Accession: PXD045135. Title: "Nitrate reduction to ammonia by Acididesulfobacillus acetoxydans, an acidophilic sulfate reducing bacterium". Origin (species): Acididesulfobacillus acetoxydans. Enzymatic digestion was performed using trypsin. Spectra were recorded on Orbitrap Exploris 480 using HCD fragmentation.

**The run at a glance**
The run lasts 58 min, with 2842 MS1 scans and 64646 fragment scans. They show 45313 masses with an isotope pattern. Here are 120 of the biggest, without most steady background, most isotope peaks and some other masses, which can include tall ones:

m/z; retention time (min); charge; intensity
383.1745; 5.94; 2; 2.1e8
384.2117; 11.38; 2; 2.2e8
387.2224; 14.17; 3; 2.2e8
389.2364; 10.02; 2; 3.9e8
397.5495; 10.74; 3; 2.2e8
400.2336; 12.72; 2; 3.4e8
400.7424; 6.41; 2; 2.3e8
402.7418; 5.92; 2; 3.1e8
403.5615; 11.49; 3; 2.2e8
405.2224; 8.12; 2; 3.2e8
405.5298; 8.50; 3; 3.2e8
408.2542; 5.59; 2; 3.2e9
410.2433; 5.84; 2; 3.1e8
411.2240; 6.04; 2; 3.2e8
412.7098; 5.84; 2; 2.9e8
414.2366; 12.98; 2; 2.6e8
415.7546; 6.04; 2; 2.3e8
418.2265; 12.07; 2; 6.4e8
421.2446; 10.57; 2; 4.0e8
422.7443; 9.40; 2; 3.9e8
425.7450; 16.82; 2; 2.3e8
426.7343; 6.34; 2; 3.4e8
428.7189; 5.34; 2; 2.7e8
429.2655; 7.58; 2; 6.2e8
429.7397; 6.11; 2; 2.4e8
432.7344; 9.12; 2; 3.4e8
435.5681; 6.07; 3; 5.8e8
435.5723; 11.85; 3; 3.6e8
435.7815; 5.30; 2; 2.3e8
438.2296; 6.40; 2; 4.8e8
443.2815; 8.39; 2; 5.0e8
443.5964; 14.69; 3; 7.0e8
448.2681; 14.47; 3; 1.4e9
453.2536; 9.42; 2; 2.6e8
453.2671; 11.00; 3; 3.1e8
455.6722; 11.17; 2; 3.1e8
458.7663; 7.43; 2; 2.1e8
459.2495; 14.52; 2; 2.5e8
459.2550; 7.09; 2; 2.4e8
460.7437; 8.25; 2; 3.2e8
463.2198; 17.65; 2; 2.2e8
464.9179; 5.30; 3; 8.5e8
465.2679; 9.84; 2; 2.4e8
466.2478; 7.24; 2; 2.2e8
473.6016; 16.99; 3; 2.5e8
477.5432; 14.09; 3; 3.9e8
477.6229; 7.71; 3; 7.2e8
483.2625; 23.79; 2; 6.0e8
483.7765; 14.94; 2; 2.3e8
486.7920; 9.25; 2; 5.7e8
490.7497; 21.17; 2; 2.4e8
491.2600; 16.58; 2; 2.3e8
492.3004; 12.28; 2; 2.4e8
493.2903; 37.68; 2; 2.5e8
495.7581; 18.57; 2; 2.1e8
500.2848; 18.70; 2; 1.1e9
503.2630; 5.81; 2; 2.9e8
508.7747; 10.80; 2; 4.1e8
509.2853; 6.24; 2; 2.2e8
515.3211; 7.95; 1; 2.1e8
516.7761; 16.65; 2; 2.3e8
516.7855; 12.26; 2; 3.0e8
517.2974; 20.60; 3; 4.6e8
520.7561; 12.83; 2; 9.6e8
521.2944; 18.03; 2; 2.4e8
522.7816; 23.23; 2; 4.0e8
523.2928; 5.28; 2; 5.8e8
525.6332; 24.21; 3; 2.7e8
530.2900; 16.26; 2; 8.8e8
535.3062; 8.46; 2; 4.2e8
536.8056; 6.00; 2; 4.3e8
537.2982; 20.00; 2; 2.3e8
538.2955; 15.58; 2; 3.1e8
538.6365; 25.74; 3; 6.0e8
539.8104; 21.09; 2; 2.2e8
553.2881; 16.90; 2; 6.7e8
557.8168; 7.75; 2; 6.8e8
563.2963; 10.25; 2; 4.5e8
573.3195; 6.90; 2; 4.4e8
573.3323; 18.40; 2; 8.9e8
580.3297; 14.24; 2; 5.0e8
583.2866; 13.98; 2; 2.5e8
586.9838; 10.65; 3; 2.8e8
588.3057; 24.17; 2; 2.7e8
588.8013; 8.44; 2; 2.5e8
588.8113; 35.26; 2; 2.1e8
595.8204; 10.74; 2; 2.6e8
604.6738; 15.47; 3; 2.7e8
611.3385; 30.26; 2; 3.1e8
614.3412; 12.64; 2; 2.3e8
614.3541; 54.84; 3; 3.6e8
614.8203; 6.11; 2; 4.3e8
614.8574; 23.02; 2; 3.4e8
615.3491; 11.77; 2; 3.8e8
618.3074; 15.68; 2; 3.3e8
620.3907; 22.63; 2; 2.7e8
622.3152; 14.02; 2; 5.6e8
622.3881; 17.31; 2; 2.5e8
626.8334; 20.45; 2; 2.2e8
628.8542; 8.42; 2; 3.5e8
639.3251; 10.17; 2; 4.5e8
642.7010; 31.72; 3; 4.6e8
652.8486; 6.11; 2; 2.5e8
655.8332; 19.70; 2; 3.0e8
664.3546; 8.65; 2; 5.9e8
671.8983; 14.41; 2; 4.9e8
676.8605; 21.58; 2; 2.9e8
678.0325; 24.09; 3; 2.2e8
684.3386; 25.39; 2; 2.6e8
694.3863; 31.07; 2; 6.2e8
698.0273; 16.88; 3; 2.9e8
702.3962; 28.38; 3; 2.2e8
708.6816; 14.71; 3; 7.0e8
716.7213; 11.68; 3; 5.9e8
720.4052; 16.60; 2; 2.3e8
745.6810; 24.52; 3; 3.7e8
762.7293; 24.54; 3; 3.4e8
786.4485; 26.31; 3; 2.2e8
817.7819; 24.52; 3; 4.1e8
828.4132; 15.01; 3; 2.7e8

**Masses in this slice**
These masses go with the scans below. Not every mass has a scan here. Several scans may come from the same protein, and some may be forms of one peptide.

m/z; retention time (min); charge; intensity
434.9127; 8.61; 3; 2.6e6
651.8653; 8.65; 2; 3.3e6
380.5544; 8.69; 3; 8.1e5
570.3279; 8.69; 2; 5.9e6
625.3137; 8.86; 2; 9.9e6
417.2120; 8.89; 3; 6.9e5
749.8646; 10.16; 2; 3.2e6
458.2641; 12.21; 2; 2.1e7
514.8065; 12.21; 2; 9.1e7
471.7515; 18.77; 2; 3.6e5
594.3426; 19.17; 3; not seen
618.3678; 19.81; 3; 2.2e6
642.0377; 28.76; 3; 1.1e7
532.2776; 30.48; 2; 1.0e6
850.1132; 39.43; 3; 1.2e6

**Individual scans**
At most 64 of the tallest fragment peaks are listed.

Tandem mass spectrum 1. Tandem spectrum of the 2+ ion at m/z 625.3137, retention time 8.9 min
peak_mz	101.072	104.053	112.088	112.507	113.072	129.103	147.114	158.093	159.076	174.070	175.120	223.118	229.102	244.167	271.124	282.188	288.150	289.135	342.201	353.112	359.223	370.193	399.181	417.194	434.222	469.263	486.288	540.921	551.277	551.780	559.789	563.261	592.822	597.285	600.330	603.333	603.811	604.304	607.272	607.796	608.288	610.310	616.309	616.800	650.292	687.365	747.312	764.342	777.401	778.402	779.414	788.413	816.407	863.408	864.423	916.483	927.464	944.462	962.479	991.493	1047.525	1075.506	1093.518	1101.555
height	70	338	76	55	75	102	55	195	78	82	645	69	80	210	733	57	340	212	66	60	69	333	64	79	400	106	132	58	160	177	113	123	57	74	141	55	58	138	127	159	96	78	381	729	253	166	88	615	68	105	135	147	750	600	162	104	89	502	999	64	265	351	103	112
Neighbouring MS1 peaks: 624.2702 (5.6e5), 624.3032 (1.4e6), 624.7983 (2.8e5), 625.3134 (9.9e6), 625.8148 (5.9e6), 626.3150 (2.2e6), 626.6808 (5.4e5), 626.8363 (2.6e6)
Top hit: MRVVNSEQMR - confident
Source protein: Bifunctional NAD(P)H-hydrate repair enzyme (nnrE, A0A8S0Y2D9)
Peak labels: 101.072 Imm-Q; 104.053 Imm-M; 112.088 Imm-R-NH3; 158.093 y1-NH3; 175.120 y1; 271.124 b2-NH3; 288.150 b2; 289.135 y2-NH3; 359.223 a3; 370.193 b3-NH3; 417.194 y3-NH3; 434.222 y3; 469.263 b4-NH3; 486.288 b4; 551.277 y9-NH3++; 551.780 y9-NH3++ isotope; 559.789 y9++; 563.261 y4; 600.330 b5; 616.309 parent-H2O++; 616.800 parent-NH3++; 650.292 y5; 687.365 b6; 747.312 y6-NH3; 764.342 y6; 788.413 a7; 816.407 b7; 863.408 y7; 944.462 b8; 962.479 y8; 1075.506 b9; 1101.555 y9-NH3

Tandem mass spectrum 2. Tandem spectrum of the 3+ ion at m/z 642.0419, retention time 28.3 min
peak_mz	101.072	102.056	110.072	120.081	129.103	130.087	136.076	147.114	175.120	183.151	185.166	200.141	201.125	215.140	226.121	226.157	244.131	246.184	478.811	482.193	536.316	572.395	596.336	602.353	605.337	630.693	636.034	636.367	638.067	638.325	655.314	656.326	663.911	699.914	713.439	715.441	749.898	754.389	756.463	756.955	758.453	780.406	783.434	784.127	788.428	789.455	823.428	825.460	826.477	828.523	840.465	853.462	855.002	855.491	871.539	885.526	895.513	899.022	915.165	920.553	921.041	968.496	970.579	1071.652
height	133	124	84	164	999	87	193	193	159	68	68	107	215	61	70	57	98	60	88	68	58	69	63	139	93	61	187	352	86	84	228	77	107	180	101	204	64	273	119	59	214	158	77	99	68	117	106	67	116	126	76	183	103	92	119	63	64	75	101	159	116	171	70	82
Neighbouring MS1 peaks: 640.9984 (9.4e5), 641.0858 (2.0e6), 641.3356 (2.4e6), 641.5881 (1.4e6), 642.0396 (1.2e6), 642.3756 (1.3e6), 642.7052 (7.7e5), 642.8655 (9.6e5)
Top hit: RQSGPEVVDKLLGEGLVK - fairly confident
Source protein: Aldolase-type TIM barrel (DEACI_4111, A0A8S0W5L8)
Peak labels: 101.072 Imm-Q; 102.056 Imm-E; 129.103 y1-H2O; 130.087 y1-NH3; 147.114 y1; 246.184 y2; 478.811 y9++; 536.316 y10++; 596.336 b11-H2O++; 602.353 y6; 605.337 b11++; 636.034 parent-H2O+++; 636.367 parent-NH3+++; 655.314 b6; 699.914 y13++; 715.441 y7; 754.389 b7; 783.434 b15++; 825.460 a8; 828.523 y8; 853.462 b8; 968.496 b9; 1071.652 y10

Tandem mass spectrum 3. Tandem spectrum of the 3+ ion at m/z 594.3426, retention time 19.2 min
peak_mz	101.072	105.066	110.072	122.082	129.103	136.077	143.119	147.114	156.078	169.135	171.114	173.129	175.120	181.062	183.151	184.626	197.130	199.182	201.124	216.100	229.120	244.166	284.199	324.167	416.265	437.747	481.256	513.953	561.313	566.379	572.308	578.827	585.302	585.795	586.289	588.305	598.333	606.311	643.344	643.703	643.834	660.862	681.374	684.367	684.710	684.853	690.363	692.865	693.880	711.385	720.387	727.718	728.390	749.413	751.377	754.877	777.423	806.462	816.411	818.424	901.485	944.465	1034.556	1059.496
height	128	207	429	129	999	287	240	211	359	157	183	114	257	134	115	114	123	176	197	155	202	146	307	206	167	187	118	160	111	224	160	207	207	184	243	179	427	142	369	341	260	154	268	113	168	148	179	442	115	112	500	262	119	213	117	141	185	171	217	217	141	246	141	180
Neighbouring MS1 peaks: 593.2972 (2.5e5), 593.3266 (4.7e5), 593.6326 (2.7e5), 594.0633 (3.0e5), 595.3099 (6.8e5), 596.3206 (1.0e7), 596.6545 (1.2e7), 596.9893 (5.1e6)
Top hit: AVILVGKGNNGGDGLAVAR - fairly confident
Source protein: Bifunctional NAD(P)H-hydrate repair enzyme (nnrE, A0A8S0Y2D9)
Peak labels: 143.119 a2; 171.114 b2; 175.120 y1; 284.199 b3; 416.265 y4; 598.333 b13++; 606.311 y13-NH3++; 643.344 y14++; 684.367 y7-NH3; 692.865 y15++; 749.413 y16++

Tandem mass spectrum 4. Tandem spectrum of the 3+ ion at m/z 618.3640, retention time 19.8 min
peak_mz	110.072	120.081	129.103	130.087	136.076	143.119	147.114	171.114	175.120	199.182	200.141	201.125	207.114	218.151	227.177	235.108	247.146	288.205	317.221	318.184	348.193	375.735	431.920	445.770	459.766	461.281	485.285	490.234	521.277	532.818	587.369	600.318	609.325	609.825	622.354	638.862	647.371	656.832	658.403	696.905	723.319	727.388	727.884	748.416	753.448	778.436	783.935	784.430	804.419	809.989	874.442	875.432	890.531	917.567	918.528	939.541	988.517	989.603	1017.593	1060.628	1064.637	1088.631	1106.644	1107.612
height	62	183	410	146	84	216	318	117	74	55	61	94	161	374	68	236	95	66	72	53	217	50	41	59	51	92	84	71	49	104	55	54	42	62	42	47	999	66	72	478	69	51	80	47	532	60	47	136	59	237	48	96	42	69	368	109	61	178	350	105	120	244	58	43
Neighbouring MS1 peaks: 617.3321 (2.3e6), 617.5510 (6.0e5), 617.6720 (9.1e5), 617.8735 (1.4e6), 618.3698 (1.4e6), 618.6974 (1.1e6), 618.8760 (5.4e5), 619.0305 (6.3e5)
Top hit: AYILVPTRPPAEKEIR - fairly confident
Source protein: Aldolase-type TIM barrel (DEACI_4111, A0A8S0W5L8)
Peak labels: 136.076 Imm-Y; 175.120 y1; 207.114 a2; 235.108 b2; 288.205 y2; 348.193 b3; 461.281 b4; 638.862 y11-NH3++; 647.371 y11++; 696.905 y12++; 753.448 y13++; 809.989 y14++; 939.541 y8
Further peaks fit a co-eluting peptide: AVFIRAPYVAK (2+, m/z 617.87): 147.114 y1; 171.114 b2; 218.151 y2; 317.221 y3; 318.184 b3; 587.369 b5; 658.403 b6; 917.567 y8; 918.528 b8; 1017.593 b9; 1064.637 y9; 1088.631 b10

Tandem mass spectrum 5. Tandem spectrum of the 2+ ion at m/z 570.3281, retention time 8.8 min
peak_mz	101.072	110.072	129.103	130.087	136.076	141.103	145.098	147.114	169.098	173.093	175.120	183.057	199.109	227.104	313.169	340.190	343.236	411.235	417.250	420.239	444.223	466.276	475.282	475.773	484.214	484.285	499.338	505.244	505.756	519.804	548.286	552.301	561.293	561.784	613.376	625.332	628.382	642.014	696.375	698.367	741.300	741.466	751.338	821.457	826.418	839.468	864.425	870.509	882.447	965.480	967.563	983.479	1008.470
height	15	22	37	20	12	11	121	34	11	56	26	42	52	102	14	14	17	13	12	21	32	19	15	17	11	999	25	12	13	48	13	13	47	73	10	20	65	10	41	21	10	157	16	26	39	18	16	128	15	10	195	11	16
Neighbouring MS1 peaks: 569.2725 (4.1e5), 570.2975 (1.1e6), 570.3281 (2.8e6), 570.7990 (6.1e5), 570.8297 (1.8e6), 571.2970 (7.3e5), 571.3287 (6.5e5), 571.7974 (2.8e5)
Top hit: TAPEIERPVK - confident
Source protein: Amino acid/polyamine transporter I (DEACI_1035, A0A8S0WEU2)
Peak labels: 129.103 y1-H2O; 130.087 y1-NH3; 141.103 int AP-CO; 145.098 a2; 147.114 y1; 169.098 int AP; 173.093 b2; 199.109 int PE-CO; 227.104 int PE; 340.190 int PEI; 343.236 y3; 475.282 y8-H2O++; 475.773 y8-NH3++; 484.285 y8++; 499.338 y4; 519.804 y9++; 625.332 int PEIER; 628.382 y5; 741.466 y6; 870.509 y7; 967.563 y8

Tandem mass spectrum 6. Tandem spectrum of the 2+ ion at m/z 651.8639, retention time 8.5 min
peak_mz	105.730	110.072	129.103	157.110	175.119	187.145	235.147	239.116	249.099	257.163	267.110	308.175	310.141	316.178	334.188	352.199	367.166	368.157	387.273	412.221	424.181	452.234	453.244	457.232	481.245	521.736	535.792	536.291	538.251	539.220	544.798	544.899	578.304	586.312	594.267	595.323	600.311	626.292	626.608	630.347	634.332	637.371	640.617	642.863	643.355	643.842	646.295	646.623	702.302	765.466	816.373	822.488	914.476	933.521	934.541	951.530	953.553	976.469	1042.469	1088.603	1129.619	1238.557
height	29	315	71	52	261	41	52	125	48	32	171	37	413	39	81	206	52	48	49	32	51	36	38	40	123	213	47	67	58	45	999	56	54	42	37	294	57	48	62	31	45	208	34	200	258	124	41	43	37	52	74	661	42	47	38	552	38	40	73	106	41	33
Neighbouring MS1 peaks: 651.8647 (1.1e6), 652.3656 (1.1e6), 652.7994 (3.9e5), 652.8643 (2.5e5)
Top hit: LTHEGKSYLVR - confident
Source protein: Aldolase-type TIM barrel (DEACI_4111, A0A8S0W5L8)
Peak labels: 110.072 Imm-H; 157.110 y1-H2O; 175.119 y1; 187.145 a2; 239.116 int TH; 249.099 int HE-H2O; 257.163 y2-NH3; 267.110 int HE; 334.188 b3-H2O; 352.199 b3; 368.157 int THE; 387.273 y3; 453.244 a4; 481.245 b4; 535.792 y9-H2O++; 544.798 y9++; 586.312 y10-H2O++; 595.323 y10++; 637.371 y5; 642.863 parent-H2O++; 643.355 parent-NH3++; 765.466 y6; 822.488 y7; 933.521 y8-H2O; 951.530 y8

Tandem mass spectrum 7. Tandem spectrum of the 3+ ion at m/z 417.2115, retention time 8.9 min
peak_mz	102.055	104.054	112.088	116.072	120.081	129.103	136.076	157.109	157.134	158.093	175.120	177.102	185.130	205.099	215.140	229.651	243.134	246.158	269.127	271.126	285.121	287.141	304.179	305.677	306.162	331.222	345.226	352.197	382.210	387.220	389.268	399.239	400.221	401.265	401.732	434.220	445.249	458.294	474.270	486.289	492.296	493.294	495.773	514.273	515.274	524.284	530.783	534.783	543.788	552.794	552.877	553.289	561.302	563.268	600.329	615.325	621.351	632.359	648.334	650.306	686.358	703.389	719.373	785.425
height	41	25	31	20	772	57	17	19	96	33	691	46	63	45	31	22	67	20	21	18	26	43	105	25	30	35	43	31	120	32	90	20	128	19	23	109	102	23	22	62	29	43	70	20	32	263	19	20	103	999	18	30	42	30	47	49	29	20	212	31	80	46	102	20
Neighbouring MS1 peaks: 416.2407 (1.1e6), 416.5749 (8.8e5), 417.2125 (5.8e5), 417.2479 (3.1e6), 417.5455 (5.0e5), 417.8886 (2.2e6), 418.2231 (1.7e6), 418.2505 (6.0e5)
The same neutral mass as scan 1, in a different charge state and at about the same time. The peaks in common include that scan's b4, b5, y1, y3 and y4.
Top hit: MRVVNSEQMR - confident
Source protein: Bifunctional NAD(P)H-hydrate repair enzyme (nnrE, A0A8S0Y2D9)
Peak labels: 102.055 Imm-E; 104.054 Imm-M; 112.088 Imm-R-NH3; 157.109 y1-H2O; 158.093 y1-NH3; 175.120 y1; 271.126 b2-NH3; 306.162 y2; 387.220 b3; 434.220 y3; 458.294 a4; 486.289 b4; 563.268 y4; 600.329 b5

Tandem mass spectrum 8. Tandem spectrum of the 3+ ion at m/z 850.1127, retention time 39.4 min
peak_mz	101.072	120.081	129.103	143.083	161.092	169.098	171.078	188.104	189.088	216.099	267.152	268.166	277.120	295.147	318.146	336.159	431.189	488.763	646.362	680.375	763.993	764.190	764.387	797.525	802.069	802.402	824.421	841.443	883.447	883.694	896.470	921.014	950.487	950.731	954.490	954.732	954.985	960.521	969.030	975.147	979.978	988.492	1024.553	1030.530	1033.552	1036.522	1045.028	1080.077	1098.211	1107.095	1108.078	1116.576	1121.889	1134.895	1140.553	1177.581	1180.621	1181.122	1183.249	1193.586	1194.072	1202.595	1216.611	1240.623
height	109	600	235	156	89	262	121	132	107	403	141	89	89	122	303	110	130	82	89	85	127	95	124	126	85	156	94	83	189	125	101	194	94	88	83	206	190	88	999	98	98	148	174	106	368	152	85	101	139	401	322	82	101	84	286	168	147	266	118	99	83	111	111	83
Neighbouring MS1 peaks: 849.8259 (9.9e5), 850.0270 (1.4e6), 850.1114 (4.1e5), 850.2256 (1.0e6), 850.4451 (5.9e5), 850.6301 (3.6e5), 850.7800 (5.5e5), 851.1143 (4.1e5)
Top hit: STFFEPEELWREAEPKIAQLK - fairly confident
Source protein: Aldolase-type TIM barrel (DEACI_4111, A0A8S0W5L8)
Peak labels: 101.072 Imm-Q; 120.081 Imm-F; 129.103 y1-H2O; 161.092 a2; 171.078 b2-H2O; 189.088 b2; 318.146 b3-H2O; 336.159 b3; 797.525 y7; 960.521 y16-NH3++; 969.030 y16++; 979.978 b16-H2O++; 1024.553 y17-H2O++; 1033.552 y17++; 1036.522 b17-H2O++; 1107.095 y18++; 1180.621 y19++; 1181.122 y19++ isotope

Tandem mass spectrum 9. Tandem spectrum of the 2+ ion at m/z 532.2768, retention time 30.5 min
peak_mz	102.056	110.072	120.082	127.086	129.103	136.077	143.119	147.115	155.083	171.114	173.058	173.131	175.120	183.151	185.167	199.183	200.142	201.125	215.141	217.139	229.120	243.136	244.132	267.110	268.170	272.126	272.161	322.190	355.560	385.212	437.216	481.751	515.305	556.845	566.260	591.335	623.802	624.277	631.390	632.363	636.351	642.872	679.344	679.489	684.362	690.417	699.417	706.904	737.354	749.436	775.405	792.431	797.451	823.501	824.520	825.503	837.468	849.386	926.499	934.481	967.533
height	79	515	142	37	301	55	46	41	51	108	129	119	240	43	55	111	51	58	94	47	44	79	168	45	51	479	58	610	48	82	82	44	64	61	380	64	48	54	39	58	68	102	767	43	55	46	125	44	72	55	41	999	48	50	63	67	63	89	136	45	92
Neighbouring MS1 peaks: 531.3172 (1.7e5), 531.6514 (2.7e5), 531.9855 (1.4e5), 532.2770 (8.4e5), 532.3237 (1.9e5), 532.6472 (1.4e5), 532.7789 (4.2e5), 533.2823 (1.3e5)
Top hit: DGVLLEDFR - confident
Source protein: 50S ribosomal protein L30e-like (DEACI_0605, A0A8S0W6L9)
Peak labels: 102.056 Imm-E; 120.082 Imm-F; 173.058 b2; 175.120 y1; 215.141 int LE-CO; 243.136 int LE; 244.132 a3; 272.126 b3; 322.190 y2; 385.212 b4; 437.216 y3; 566.260 y4; 679.344 y5; 775.405 y6-NH3; 792.431 y6

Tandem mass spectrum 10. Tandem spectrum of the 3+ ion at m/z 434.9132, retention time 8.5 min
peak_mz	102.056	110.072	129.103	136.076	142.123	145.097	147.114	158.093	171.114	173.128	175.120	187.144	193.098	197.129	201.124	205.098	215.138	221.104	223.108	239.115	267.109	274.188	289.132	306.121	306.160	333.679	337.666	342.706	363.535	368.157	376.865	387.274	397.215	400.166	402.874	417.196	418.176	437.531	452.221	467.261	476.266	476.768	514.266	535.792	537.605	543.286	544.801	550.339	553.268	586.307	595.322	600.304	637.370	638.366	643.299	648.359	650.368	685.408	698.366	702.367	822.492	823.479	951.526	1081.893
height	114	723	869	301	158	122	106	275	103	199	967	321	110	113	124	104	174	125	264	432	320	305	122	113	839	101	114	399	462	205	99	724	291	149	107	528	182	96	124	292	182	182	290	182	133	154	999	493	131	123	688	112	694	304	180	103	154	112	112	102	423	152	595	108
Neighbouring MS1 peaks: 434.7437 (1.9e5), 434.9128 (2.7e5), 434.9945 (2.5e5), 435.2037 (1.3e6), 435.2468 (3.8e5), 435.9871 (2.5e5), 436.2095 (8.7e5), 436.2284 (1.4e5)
The same neutral mass as scan 6, in a different charge state and at about the same time. The peaks in common include scan 6's y1, y3, y5, y7, y8, y9++ and y10++.
Top hit: LTHEGKSYLVR - confident
Source protein: Aldolase-type TIM barrel (DEACI_4111, A0A8S0W5L8)
Peak labels: 102.056 Imm-E; 110.072 Imm-H; 136.076 Imm-Y; 158.093 y1-NH3; 175.120 y1; 187.144 a2; 197.129 b2-H2O; 215.138 b2; 221.104 int TH-H2O; 239.115 int TH; 267.109 int HE; 274.188 y2; 333.679 b6++; 363.535 y9+++; 368.157 int THE; 387.274 y3; 397.215 y10+++; 467.261 y8-H2O++; 476.266 y8++; 476.768 y8++ isotope; 535.792 y9-H2O++; 544.801 y9++; 550.339 y4; 586.307 y10-H2O++; 595.322 y10++; 637.370 y5; 648.359 b6-H2O; 822.492 y7; 951.526 y8

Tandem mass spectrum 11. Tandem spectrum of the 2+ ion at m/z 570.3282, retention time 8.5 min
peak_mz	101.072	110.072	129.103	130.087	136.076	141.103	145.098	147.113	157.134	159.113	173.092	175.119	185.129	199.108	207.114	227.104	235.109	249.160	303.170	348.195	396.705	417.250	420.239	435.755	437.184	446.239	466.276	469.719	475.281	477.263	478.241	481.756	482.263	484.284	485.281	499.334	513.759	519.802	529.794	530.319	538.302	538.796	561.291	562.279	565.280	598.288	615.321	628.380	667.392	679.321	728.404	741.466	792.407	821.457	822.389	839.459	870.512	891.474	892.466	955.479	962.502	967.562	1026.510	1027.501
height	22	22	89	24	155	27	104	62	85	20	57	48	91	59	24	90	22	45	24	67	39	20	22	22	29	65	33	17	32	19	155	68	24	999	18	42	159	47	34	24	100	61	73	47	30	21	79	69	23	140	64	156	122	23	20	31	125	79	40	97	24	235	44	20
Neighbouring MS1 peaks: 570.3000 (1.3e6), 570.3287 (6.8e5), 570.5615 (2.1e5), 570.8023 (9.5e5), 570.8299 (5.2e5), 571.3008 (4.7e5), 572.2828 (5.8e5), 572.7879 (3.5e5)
The same precursor as scan 5 and at about the same time. Shared peaks include that scan's y1, y4, y5, y6, y7, y8, y8++ and y9++.
Top hit: TAPEIERPVK - confident
Source protein: Amino acid/polyamine transporter I (DEACI_1035, A0A8S0WEU2)
Peak labels: 129.103 y1-H2O; 130.087 y1-NH3; 145.098 a2; 147.113 y1; 173.092 b2; 199.108 int PE-CO; 227.104 int PE; 435.755 y7++; 475.281 y8-H2O++; 484.284 y8++; 499.334 y4; 519.802 y9++; 628.380 y5; 741.466 y6; 870.512 y7; 967.562 y8
Further peaks fit a co-eluting peptide: IAYINKM[Oxidation]DR (2+, m/z 570.30): 175.119 y1; 185.129 b2; 348.195 b3; 437.184 y3; 565.280 y4; 679.321 y5; 792.407 y6; 1026.510 y8

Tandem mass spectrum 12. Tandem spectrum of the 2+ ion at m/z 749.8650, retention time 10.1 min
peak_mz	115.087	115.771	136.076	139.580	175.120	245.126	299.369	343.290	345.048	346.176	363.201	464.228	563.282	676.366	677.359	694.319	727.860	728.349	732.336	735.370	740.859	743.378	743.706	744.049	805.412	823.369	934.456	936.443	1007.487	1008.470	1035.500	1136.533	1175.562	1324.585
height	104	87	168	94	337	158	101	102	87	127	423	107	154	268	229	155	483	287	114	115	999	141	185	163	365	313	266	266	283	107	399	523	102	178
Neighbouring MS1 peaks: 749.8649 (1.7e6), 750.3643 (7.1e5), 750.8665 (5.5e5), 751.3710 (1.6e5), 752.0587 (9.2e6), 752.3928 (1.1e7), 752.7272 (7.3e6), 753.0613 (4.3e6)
Top hit: SGYRTEEIAETSR - confident
Source protein: Amino acid/polyamine transporter I (DEACI_1035, A0A8S0WEU2)
Peak labels: 136.076 Imm-Y; 175.120 y1; 245.126 y2-NH3; 346.176 y3-NH3; 363.201 y3; 464.228 b4; 563.282 y5; 676.366 y6; 694.319 b6; 740.859 parent-H2O++; 805.412 y7; 823.369 b7; 934.456 y8; 936.443 b8; 1007.487 b9; 1035.500 y9; 1136.533 b10

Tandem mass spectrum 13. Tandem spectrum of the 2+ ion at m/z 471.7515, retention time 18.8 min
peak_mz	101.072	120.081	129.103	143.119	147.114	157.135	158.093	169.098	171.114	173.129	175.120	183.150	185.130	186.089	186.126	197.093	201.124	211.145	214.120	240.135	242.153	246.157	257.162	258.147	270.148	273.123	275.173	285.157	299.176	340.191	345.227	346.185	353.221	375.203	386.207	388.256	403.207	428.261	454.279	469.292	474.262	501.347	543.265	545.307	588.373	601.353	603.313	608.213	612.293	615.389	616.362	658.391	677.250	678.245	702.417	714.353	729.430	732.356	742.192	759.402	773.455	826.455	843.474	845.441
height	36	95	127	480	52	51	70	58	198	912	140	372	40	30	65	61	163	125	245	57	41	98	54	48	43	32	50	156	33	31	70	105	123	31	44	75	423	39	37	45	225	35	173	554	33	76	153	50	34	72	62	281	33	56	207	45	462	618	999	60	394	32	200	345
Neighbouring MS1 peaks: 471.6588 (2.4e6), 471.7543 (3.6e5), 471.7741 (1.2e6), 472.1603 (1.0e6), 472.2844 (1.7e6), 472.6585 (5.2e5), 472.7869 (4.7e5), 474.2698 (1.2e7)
Top hit: PLEEVEAR - confident
Source protein: 50S ribosomal protein L30e-like (DEACI_0605, A0A8S0W6L9)
Peak labels: 158.093 y1-NH3; 175.120 y1; 183.150 a2; 211.145 b2; 246.157 y2; 340.191 b3; 375.203 y3; 603.313 y5; 714.353 y6-H2O; 732.356 y6; 845.441 y7

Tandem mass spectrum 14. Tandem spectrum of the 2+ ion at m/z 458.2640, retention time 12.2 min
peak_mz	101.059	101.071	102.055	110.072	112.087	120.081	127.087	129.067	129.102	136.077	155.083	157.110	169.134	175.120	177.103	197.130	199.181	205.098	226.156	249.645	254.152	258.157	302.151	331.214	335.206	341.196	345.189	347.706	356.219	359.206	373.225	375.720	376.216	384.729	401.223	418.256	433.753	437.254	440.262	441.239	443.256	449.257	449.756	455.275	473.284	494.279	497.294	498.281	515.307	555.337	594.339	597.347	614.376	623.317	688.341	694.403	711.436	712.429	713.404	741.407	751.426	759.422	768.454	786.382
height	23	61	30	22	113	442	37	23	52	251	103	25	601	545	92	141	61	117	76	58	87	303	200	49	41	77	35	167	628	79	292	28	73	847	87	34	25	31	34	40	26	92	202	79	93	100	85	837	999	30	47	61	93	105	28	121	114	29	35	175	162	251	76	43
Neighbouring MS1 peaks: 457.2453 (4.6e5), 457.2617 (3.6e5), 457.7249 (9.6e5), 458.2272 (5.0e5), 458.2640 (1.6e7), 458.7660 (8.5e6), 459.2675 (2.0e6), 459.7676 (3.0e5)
Top hit: FGPVPSRR - confident
Source protein: Aldolase-type TIM barrel (DEACI_4111, A0A8S0W5L8)
Peak labels: 112.087 Imm-R-NH3; 120.081 Imm-F; 127.087 int GP-CO; 155.083 int GP; 157.110 y1-H2O; 169.134 int PV-CO; 175.120 y1; 177.103 a2; 197.130 int PV; 205.098 b2; 249.645 y4-NH3++; 254.152 int GPV; 258.157 y4++; 302.151 b3; 341.196 int PSR; 347.706 y6-NH3++; 356.219 y6++; 373.225 a4; 375.720 y7-H2O++; 376.216 y7-NH3++; 384.729 y7++; 401.223 b4; 418.256 y3; 440.262 int VPSR; 449.257 parent-H2O++; 449.756 parent-NH3++; 497.294 y4-H2O; 515.307 y4; 597.347 y5-NH3; 614.376 y5; 694.403 y6-NH3; 711.436 y6; 741.407 b7; 751.426 y7-NH3; 768.454 y7

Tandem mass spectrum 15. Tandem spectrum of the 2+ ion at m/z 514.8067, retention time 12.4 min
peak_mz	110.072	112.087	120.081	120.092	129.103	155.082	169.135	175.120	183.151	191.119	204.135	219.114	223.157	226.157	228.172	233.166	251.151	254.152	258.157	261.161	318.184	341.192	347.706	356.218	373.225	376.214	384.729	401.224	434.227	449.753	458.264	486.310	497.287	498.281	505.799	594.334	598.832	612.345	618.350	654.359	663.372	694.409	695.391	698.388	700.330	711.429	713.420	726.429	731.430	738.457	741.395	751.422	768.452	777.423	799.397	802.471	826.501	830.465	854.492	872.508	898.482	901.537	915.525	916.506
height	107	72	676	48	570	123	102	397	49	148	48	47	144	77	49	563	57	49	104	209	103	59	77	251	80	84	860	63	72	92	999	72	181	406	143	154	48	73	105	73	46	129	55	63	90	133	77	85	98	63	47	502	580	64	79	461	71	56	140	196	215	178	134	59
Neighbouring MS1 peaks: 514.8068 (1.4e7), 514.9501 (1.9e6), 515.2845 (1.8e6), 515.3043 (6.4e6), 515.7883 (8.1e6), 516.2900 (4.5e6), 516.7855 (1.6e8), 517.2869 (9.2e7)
Relative to scan 14, this peptide measures about 113.09 Da heavier. The two peak together, so the shorter may have broken off the longer in the ion source. The peaks in common include that scan's y1, y4++, y6, y6++, y7 and y7++. Shifted by that mass: scan 14's b2 to 318.184 (b3 here), b7 to 854.492 (b8 here).
Top hit: IFGPVPSRR - confident
Source protein: Aldolase-type TIM barrel (DEACI_4111, A0A8S0W5L8)
Peak labels: 112.087 Imm-R-NH3; 120.081 Imm-F; 155.082 int GP; 175.120 y1; 233.166 a2; 254.152 int GPV; 258.157 y4++; 261.161 b2; 318.184 b3; 341.192 int PSR; 347.706 y6-NH3++; 356.218 y6++; 376.214 y7-NH3++; 384.729 y7++; 401.224 y3-NH3; 449.753 y8-NH3++; 458.264 y8++; 498.281 y4-NH3; 505.799 parent-H2O++; 694.409 y6-NH3; 698.388 b7; 711.429 y6; 751.422 y7-NH3; 768.452 y7; 826.501 a8; 854.492 b8; 915.525 y8
Further peaks fit a co-eluting peptide: KVALALTEGK (2+, m/z 515.32): 204.135 y2; 228.172 b2; 434.227 y4; 618.350 y6; 731.430 y7; 802.471 y8; 901.537 y9

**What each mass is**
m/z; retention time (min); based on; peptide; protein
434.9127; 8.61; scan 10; LTHEGKSYLVR; Aldolase-type TIM barrel (A0A8S0W5L8)
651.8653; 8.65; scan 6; LTHEGKSYLVR; Aldolase-type TIM barrel (A0A8S0W5L8)
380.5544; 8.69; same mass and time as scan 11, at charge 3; TAPEIERPVK; Amino acid/polyamine transporter I (A0A8S0WEU2)
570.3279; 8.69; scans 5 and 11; TAPEIERPVK; Amino acid/polyamine transporter I (A0A8S0WEU2)
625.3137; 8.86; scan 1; MRVVNSEQMR; nnrE
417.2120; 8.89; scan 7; MRVVNSEQMR; nnrE
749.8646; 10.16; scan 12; SGYRTEEIAETSR; Amino acid/polyamine transporter I (A0A8S0WEU2)
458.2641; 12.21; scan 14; FGPVPSRR; Aldolase-type TIM barrel (A0A8S0W5L8)
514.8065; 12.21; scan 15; IFGPVPSRR; Aldolase-type TIM barrel (A0A8S0W5L8)
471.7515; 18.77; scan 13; PLEEVEAR; 50S ribosomal protein L30e-like (A0A8S0W6L9)
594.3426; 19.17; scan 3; AVILVGKGNNGGDGLAVAR; nnrE
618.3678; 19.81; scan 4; AYILVPTRPPAEKEIR; Aldolase-type TIM barrel (A0A8S0W5L8)
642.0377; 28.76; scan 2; RQSGPEVVDKLLGEGLVK; Aldolase-type TIM barrel (A0A8S0W5L8)
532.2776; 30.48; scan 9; DGVLLEDFR; 50S ribosomal protein L30e-like (A0A8S0W6L9)
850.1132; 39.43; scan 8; STFFEPEELWREAEPKIAQLK; Aldolase-type TIM barrel (A0A8S0W5L8)

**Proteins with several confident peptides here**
- Scans 1, 3 and 7: 2 peptides of Bifunctional NAD(P)H-hydrate repair enzyme (nnrE, A0A8S0Y2D9). These scans cover residues 1-10 and 56-74 of its 528 residues.
- Scans 2, 4, 6, 8, 10, 14 and 15: 6 peptides of Aldolase-type TIM barrel (DEACI_4111, A0A8S0W5L8). These scans cover residues 11-19, 54-74, 209-224, 288-305 and 307-317 of its 319 residues.
- Scans 5, 11 and 12: 2 peptides of Amino acid/polyamine transporter I (DEACI_1035, A0A8S0WEU2). These scans cover residues 388-397 and 505-517 of its 524 residues.
- Scans 9 and 13: 2 peptides of 50S ribosomal protein L30e-like (DEACI_0605, A0A8S0W6L9). These scans cover residues 60-68 and 73-80 of its 265 residues.